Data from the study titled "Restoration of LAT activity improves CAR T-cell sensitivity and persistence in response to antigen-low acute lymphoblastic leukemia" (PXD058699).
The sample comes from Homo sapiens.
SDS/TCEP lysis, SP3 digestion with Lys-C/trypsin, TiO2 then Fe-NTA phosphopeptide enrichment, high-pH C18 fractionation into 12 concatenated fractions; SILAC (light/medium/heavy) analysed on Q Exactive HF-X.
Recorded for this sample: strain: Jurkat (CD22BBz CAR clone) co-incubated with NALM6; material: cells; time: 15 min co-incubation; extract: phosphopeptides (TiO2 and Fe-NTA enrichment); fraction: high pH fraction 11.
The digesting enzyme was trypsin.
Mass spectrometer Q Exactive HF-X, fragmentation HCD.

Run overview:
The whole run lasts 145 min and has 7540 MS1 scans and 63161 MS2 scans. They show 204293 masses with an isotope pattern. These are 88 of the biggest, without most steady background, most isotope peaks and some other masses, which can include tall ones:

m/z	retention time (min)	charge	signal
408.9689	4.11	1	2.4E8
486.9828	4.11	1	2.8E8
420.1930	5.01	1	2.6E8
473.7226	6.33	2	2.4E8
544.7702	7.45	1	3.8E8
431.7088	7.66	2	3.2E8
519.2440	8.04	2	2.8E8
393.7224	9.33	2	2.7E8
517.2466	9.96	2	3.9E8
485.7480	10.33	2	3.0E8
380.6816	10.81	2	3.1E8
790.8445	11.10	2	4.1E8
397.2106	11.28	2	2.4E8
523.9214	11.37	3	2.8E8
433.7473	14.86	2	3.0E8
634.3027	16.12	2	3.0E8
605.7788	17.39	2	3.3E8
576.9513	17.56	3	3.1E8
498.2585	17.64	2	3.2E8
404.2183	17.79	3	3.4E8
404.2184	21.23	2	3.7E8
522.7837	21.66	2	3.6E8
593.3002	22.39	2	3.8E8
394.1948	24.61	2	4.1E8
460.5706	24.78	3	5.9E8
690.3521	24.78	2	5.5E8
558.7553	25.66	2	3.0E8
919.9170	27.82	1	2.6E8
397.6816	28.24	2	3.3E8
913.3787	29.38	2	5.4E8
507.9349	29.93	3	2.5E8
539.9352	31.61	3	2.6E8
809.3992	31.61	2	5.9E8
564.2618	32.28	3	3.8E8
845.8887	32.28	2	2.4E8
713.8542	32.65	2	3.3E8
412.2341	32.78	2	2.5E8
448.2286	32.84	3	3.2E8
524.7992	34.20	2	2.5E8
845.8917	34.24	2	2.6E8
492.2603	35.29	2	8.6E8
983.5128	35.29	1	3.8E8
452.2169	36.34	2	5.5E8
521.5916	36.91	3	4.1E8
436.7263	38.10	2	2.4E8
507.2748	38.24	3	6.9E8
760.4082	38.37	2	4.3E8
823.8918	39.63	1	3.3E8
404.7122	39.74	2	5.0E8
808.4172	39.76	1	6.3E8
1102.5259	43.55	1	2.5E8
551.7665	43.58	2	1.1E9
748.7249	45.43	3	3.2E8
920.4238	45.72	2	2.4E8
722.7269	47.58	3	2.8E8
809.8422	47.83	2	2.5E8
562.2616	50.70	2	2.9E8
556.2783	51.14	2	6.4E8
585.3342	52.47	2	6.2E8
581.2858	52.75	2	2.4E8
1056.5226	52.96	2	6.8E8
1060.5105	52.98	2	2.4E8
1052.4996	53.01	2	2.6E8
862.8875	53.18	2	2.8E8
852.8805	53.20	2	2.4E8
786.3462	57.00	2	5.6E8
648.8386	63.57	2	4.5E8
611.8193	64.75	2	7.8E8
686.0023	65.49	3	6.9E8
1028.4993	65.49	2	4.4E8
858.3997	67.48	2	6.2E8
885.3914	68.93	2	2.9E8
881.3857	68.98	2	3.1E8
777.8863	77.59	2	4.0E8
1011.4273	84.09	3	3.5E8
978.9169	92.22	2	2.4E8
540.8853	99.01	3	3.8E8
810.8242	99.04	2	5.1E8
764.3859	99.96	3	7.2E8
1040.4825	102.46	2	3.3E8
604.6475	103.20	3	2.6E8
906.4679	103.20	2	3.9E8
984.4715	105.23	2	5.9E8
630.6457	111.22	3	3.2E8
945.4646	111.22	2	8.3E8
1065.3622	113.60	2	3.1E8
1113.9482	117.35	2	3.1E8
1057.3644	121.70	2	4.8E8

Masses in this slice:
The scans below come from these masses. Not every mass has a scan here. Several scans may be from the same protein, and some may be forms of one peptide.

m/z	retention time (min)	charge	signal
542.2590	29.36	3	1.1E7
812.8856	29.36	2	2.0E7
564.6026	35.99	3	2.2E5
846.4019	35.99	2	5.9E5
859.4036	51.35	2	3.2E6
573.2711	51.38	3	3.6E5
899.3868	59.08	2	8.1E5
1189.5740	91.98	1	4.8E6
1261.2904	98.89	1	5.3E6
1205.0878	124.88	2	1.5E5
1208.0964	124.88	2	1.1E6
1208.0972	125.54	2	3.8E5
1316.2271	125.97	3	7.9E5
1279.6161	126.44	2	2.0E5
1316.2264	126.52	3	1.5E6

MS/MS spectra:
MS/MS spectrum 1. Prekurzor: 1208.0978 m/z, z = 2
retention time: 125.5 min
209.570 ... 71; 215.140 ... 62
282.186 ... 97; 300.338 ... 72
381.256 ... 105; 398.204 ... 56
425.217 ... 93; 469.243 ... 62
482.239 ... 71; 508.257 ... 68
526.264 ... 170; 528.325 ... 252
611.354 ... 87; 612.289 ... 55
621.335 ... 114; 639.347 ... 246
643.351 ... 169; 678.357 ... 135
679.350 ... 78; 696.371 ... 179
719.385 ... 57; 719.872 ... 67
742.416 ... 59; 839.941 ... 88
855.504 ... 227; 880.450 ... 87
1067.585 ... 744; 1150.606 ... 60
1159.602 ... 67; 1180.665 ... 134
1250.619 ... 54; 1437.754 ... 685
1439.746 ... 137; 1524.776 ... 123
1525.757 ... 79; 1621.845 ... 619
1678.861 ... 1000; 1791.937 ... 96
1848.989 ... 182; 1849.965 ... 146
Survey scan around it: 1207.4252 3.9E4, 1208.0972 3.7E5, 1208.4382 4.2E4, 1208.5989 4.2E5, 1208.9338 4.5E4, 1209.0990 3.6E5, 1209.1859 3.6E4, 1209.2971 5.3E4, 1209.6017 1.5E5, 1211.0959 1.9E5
Potential peptides: {"TINS(ph)AGLGPSPC(cam)LPDLVDFVTR(+6)": "90%", "T(ph)INSAGLGPSPC(cam)LPDLVDFVTR(+6)": "5%"}
Source protein: Zinc finger protein 318 (ZNF318, Q5VUA4)
Ions assigned (top candidate):
215.140 → b2+
282.186 → y2+
381.256 → y3+
398.204 → b4-H3PO4+
469.243 → b5-H3PO4+
526.264 → b6-H3PO4+
528.325 → y4+
639.347 → b7-H3PO4+
643.351 → y5+
696.371 → b8-H3PO4+
719.385 → y12++
742.416 → y6+
839.941 → y15++
855.504 → y7+
880.450 → b10-H3PO4+
1067.585 → y9+
1180.665 → y10+
1250.619 → b13-H3PO4+
1437.754 → y12+
1524.776 → y13+
1621.845 → y14+
1678.861 → y15+
1791.937 → y16+
1848.989 → y17+

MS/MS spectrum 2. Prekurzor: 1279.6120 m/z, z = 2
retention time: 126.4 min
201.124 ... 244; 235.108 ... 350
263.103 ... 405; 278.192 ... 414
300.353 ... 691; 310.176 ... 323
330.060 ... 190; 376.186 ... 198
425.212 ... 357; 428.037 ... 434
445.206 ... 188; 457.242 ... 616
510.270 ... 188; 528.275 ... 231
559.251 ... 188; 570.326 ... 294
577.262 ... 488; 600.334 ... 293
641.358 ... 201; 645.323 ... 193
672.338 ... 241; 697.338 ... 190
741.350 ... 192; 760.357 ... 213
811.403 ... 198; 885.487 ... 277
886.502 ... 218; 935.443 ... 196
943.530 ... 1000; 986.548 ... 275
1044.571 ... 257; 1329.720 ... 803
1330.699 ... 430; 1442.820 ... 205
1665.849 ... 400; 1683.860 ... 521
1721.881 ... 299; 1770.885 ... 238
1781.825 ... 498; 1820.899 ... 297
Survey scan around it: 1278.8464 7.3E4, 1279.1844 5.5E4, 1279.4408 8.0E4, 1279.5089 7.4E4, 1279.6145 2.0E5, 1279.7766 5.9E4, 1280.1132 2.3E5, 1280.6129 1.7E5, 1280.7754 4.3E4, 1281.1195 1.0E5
Potential peptides: {"DFLNSLSPSTS(ph)PTSTPYLLFYK": "75%", "DFLNSLSPS(ph)TSPTSTPYLLFYK": "10%", "DFLNSLSPST(ph)SPTSTPYLLFYK": "10%"}
Source protein: Ubiquitin carboxyl-terminal hydrolase 1 (USP1, O94782)
Ions assigned (top candidate):
201.124 → SL internal
235.108 → a2+
263.103 → b2+
310.176 → y2+
376.186 → b3+
457.242 → y3+
559.251 → b5-H2O+
570.326 → y4+
577.262 → b5+
672.338 → b6-H2O+
760.357 → b7-NH3+
943.530 → y7+
1044.571 → y8+
1329.720 → y11+
1683.860 → y15-H3PO4+
1770.885 → y16-H3PO4+
1781.825 → y15+

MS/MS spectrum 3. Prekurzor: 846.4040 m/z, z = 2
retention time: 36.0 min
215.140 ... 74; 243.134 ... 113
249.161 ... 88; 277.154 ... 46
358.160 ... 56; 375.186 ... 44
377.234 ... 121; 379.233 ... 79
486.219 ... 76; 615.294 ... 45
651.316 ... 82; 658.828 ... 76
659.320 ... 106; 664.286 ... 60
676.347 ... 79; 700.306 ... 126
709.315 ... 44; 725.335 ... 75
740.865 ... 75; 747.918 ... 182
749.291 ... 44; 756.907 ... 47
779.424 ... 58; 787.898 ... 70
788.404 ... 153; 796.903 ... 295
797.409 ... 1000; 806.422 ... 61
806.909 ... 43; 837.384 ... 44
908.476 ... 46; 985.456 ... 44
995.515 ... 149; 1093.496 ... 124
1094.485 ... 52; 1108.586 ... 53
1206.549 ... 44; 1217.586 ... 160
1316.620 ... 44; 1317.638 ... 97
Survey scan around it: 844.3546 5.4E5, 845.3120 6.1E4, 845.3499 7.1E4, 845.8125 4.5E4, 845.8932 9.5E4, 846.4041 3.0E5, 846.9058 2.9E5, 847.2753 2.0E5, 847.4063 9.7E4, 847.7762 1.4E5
Potential peptides: {"LEDQLSEGR(+6)NS(ph)PEK(+4)": "95%"}
Source protein: Zinc finger protein 318 (ZNF318, Q5VUA4)
Ions assigned:
215.140 → a2+
243.134 → b2+
358.160 → b3+
377.234 → y3+
486.219 → b4+
676.347 → y12-H3PO4++
725.335 → y12++
740.865 → y13-H3PO4++
797.409 → precursor-H3PO4++
908.476 → y8-H3PO4+
995.515 → y9-H3PO4+
1093.496 → y9+
1217.586 → b11-H3PO4+
1316.620 → y11-H2O+

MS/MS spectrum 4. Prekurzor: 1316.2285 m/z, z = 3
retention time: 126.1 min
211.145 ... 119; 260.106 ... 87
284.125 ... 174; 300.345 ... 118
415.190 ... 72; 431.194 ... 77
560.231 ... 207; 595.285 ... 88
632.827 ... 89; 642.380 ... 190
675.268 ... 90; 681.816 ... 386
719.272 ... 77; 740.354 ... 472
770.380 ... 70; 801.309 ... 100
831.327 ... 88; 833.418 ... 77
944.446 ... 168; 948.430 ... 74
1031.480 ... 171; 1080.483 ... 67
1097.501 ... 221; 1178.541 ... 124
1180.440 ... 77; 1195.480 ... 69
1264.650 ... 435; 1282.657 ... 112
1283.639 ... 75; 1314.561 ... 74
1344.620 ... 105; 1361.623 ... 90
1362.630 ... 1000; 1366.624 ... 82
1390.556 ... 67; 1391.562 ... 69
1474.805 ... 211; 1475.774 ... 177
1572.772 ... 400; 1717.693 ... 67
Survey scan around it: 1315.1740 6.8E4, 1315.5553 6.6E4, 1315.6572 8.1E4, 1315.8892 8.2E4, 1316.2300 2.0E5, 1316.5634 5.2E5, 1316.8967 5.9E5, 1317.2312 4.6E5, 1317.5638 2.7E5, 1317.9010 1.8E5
Potential peptides: {"VC(cam)EENSVS(ph)PIGC(cam)NSSDPADFEPIPSFSGFPLDS(ph)PK(+4)": "80%"}
Source protein: Zinc finger protein 318 (ZNF318, Q5VUA4), if the peptide is right
Ions assigned:
211.145 → PI internal
260.106 → b2+
284.125 → DPA internal
415.190 → y3+
431.194 → PADF internal
632.827 → y12-H3PO4++
642.380 → y6-H3PO4+
681.816 → y12++
719.272 → b6+
740.354 → y6+
801.309 → b7-NH3+
944.446 → y8+
1031.480 → y9+
1097.501 → b10-H3PO4+
1178.541 → y10+
1195.480 → b10+
1264.650 → y12-H3PO4+
1314.561 → b12-H3PO4+
1344.620 → y12-H2O+
1362.630 → y12+
1474.805 → y14-H3PO4+
1572.772 → y14+
1717.693 → b16-H3PO4+

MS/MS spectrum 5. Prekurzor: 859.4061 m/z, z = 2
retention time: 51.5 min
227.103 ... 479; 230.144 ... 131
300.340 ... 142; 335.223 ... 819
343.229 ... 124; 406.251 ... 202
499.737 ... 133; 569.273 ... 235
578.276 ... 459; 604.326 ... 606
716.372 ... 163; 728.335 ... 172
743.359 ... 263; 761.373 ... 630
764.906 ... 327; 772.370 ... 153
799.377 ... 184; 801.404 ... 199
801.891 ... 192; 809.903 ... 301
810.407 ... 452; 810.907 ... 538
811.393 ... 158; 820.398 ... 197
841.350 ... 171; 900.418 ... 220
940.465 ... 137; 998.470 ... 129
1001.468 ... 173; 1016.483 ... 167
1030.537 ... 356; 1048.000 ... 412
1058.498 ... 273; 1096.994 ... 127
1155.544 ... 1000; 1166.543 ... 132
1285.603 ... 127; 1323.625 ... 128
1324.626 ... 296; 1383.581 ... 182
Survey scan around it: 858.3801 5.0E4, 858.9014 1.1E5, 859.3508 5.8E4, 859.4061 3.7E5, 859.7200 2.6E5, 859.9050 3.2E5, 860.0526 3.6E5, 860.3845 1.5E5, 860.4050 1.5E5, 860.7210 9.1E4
Potential peptides: {"DK(+4)LC(cam)S(ph)PLSEPGDPSK(+4)": "75%"}
Source protein: Zinc finger protein 318 (ZNF318, Q5VUA4), if the peptide is right
Ions assigned:
230.144 → b2-H2O+
335.223 → y3+
343.229 → b3-H2O+
604.326 → y6+
801.891 → y14++
810.407 → precursor-H3PO4++
810.907 → precursor-H3PO4++ 13C
820.398 → y8+
1030.537 → y10+
1285.603 → b12-H3PO4+
1383.581 → b12+

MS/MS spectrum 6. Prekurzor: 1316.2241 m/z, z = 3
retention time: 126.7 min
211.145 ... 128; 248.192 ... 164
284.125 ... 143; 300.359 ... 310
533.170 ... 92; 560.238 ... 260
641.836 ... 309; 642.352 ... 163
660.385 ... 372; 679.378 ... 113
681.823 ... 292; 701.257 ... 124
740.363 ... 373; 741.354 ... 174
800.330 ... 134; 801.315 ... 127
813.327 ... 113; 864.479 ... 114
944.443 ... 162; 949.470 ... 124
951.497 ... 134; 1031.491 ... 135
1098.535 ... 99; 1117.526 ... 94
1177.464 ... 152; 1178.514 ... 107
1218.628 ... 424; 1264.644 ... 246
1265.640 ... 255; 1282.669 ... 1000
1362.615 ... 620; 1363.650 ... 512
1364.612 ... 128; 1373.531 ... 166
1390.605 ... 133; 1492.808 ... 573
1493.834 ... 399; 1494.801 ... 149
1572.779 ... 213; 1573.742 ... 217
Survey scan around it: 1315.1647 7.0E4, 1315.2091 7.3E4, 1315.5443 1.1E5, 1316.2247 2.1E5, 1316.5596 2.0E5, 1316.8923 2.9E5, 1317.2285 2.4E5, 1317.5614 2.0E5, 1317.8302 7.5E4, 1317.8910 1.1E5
Potential peptides: {"VC(cam)EENS(ph)VS(ph)PIGC(cam)NSSDPADFEPIPSFSGFPLDSPK(+4)": "50%", "VC(cam)EENSVS(ph)PIGC(cam)NSS(ph)DPADFEPIPSFSGFPLDSPK(+4)": "15%", "VC(cam)EENSVS(ph)PIGC(cam)NS(ph)SDPADFEPIPSFSGFPLDSPK(+4)": "10%", "VC(cam)EENS(ph)VSPIGC(cam)NSS(ph)DPADFEPIPSFSGFPLDSPK(+4)": "5%"}
Source protein: Zinc finger protein 318 (ZNF318, Q5VUA4), if the peptide is right
Ions assigned (top candidate):
248.192 → y2+
284.125 → DPA internal
533.170 → C(cam)EEN internal
560.238 → PADFE internal
641.836 → y12++
660.385 → y6+
701.257 → b6-H3PO4+
800.330 → b7-H3PO4+
864.479 → y8+
951.497 → y9+
1177.464 → b10-H3PO4+
1264.644 → y12-H2O+
1265.640 → y12-NH3+
1282.669 → y12+
1492.808 → y14+

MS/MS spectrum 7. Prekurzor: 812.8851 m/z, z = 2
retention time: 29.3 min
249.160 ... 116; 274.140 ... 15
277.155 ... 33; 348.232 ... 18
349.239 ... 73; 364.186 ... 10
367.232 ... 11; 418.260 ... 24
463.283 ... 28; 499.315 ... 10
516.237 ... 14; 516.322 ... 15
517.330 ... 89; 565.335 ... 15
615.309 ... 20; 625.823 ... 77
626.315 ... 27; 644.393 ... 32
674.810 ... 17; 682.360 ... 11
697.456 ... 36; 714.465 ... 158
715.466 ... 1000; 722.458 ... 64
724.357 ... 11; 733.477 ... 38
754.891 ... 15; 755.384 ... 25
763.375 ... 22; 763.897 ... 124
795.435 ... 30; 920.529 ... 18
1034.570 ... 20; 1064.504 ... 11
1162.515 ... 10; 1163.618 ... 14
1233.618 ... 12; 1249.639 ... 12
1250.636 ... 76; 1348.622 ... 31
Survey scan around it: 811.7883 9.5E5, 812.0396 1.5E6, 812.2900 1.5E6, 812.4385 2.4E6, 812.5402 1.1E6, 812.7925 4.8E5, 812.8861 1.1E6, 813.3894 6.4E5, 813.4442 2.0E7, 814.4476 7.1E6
Potential peptides: {"YISENES(ph)PR(+6)PSQK(+4)": "99%"}
Source protein: Ubiquitin carboxyl-terminal hydrolase 1 (USP1, O94782)
Ions assigned:
249.160 → a2+
277.155 → b2+
364.186 → b3+
463.283 → y4+
625.823 → y11-H3PO4++
674.810 → y11++
682.360 → y12-H3PO4++
722.458 → y6+
763.897 → precursor-H3PO4++
920.529 → y8-H3PO4+
1034.570 → y9-H3PO4+
1064.504 → b9-H3PO4+
1163.618 → y10-H3PO4+
1250.636 → y11-H3PO4+
1348.622 → y11+

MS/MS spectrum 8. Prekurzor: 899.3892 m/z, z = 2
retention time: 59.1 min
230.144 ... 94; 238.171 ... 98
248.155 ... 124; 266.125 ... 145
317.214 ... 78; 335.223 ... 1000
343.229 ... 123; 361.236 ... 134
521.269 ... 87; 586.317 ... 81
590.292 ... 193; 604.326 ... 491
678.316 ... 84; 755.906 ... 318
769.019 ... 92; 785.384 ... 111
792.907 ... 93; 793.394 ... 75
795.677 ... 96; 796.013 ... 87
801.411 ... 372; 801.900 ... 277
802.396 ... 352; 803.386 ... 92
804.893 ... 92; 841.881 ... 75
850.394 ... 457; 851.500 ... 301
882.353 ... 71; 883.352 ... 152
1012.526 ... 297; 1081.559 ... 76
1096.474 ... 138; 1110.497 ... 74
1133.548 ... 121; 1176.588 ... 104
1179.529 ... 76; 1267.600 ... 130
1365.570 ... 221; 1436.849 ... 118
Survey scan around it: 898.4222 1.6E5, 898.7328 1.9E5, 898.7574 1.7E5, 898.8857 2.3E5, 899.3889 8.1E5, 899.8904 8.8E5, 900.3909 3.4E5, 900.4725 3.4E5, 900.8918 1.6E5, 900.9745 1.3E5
Potential peptides: {"DK(+4)LC(cam)S(ph)PLS(ph)EPGDPSK(+4)": "99%"}
Source protein: Zinc finger protein 318 (ZNF318, Q5VUA4)
Ions assigned:
230.144 → b2-H2O+
238.171 → y2+
248.155 → b2+
317.214 → y3-H2O+
335.223 → y3+
343.229 → b3-H2O+
361.236 → b3+
521.269 → b4+
586.317 → y6-H2O+
590.292 → b5-H3PO4+
604.326 → y6+
802.396 → y8-H3PO4+
841.881 → y14++
850.394 → precursor-H3PO4++
882.353 → y8-H2O+
883.352 → y8-NH3+
1012.526 → y10-H3PO4+
1096.474 → b9-H3PO4+
1110.497 → y10+
1179.529 → y11-H3PO4+
1365.570 → b12-H3PO4+

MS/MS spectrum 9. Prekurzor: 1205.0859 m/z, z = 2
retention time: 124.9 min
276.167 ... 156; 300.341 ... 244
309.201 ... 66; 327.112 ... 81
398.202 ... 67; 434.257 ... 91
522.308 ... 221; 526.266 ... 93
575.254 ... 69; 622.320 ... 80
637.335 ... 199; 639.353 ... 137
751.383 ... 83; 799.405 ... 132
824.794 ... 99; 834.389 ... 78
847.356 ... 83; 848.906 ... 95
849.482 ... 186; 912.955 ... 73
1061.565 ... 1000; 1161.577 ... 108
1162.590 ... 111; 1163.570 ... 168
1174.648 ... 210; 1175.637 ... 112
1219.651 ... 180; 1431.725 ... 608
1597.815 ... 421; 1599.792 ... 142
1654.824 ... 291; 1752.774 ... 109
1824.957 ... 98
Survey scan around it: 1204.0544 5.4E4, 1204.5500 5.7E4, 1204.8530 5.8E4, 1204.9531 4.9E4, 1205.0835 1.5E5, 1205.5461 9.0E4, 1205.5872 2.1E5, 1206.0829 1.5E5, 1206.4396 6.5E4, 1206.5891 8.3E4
Compared with scan 1, this peptide measures about 6.02 Da lighter. Shifted by that mass: that scan's y2+ to 276.167, y4+ to 522.308, y5+ to 637.335, y7+ to 849.482, y9+ to 1061.565.
Potential peptides: {"TINSAGLGPS(ph)PC(cam)LPDLVDFVTR": "90%"}
Source protein: Zinc finger protein 318 (ZNF318, Q5VUA4)
Ions assigned:
276.167 → y2+
398.202 → b4-H2O+
522.308 → y4+
526.266 → b6-H2O+
637.335 → y5+
639.353 → b7-H2O+
799.405 → y14-H3PO4++
849.482 → y7+
912.955 → y17-H3PO4++
1061.565 → y9+
1174.648 → y10+
1431.725 → y12+
1597.815 → y14-H3PO4+
1654.824 → y15-H3PO4+
1752.774 → y15+
1824.957 → y17-H3PO4+

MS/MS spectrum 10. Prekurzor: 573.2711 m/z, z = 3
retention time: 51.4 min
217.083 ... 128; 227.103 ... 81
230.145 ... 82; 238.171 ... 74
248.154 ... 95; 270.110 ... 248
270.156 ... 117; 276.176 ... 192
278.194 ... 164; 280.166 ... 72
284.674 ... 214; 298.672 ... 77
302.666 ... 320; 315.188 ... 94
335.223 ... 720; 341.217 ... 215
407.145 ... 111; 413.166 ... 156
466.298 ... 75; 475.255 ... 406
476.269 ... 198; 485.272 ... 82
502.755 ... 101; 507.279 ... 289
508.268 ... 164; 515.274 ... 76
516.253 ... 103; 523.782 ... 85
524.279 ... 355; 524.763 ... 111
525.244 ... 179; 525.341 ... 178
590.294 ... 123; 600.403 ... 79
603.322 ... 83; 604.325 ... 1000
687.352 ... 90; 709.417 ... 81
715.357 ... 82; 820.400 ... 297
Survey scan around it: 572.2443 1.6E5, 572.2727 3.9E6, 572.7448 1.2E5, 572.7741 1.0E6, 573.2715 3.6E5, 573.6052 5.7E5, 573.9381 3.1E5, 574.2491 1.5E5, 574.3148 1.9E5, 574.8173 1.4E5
Relative to scan 8, this peptide measures about 79.97 Da lighter. The peaks in common include that scan's b2+, y2+, y3+ and y6+.
Potential peptides: {"DK(+4)LC(cam)S(ph)PLSEPGDPSK(+4)": "99%"}
Source protein: Zinc finger protein 318 (ZNF318, Q5VUA4)
Ions assigned:
217.083 → SE internal
227.103 → EP internal
230.145 → b2-H2O+
238.171 → y2+
248.154 → b2+
270.110 → PGD internal
302.666 → y6++
335.223 → y3+
590.294 → b5-H3PO4+
604.325 → y6+
687.352 → b6-H3PO4+
715.357 → y7-H2O+
820.400 → y8+

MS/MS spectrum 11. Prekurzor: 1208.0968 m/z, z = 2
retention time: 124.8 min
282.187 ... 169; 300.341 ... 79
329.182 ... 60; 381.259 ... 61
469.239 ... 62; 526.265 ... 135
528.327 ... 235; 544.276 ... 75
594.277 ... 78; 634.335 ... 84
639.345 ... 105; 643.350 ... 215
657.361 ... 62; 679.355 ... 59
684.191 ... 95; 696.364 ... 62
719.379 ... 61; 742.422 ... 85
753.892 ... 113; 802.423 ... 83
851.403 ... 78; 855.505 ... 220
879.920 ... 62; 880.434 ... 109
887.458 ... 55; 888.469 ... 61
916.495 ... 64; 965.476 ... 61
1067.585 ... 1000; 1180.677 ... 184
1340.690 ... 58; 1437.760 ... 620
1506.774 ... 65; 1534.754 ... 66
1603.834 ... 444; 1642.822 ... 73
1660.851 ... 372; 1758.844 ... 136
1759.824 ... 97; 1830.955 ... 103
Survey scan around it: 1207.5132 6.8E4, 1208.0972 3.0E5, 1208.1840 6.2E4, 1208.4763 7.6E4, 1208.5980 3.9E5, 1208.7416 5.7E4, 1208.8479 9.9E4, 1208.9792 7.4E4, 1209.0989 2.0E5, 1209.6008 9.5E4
Same precursor as scan 1. A modification may sit on another residue here, which would move the fragments between the two sites. Shared peaks include that scan's y4+, y5+, y6+, y7+, y9+, y10+, y12+ and y12++.
Potential peptides: {"TINSAGLGPS(ph)PC(cam)LPDLVDFVTR(+6)": "99%"}
Source protein: Zinc finger protein 318 (ZNF318, Q5VUA4)
Ions assigned:
282.187 → y2+
329.182 → b3+
381.259 → y3+
469.239 → b5-H2O+
526.265 → b6-H2O+
528.327 → y4+
544.276 → b6+
639.345 → b7-H2O+
643.350 → y5+
657.361 → b7+
696.364 → b8-H2O+
719.379 → y12++
742.422 → y6+
753.892 → y13-H3PO4++
802.423 → y14-H3PO4++
851.403 → y14++
855.505 → y7+
879.920 → y15++
887.458 → y16-H3PO4++
1067.585 → y9+
1180.677 → y10+
1340.690 → y11+
1437.760 → y12+
1506.774 → y13-H3PO4+
1603.834 → y14-H3PO4+
1660.851 → y15-H3PO4+
1758.844 → y15+
1830.955 → y17-H3PO4+

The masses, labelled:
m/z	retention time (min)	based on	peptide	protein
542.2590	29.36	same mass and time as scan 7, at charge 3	YISENES(ph)PR(+6)PSQK(+4)	USP1
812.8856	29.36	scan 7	YISENES(ph)PR(+6)PSQK(+4)	USP1
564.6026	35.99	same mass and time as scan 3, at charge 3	LEDQLSEGR(+6)NS(ph)PEK(+4)	ZNF318
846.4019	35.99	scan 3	LEDQLSEGR(+6)NS(ph)PEK(+4)	ZNF318
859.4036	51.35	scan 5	DK(+4)LC(cam)S(ph)PLSEPGDPSK(+4) (uncertain)	ZNF318, if the peptide is right
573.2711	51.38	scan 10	DK(+4)LC(cam)S(ph)PLSEPGDPSK(+4)	ZNF318
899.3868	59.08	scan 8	DK(+4)LC(cam)S(ph)PLS(ph)EPGDPSK(+4)	ZNF318
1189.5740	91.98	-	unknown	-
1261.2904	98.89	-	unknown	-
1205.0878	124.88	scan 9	TINSAGLGPS(ph)PC(cam)LPDLVDFVTR	ZNF318
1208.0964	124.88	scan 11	TINSAGLGPS(ph)PC(cam)LPDLVDFVTR(+6)	ZNF318
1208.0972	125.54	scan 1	TINS(ph)AGLGPSPC(cam)LPDLVDFVTR(+6) (site uncertain)	ZNF318
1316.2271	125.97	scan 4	VC(cam)EENSVS(ph)PIGC(cam)NSSDPADFEPIPSFSGFPLDS(ph)PK(+4) (uncertain)	ZNF318, if the peptide is right
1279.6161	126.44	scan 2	DFLNSLSPSTS(ph)PTSTPYLLFYK (site uncertain)	USP1
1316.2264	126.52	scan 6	VC(cam)EENS(ph)VS(ph)PIGC(cam)NSSDPADFEPIPSFSGFPLDSPK(+4) (only a guess)	ZNF318, if the peptide is right

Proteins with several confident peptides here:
- Scans 1, 3, 8, 9, 10 and 11: 3 peptides of Zinc finger protein 318 (ZNF318, Q5VUA4). These scans cover residues 1233-1246, 2157-2178 and 2185-2199 of its 2279 residues. Scans 4, 5 and 6 may belong here too.
- Scans 2 and 7: 2 peptides of Ubiquitin carboxyl-terminal hydrolase 1 (USP1, O94782). These scans cover residues 321-333 and 762-783 of its 785 residues.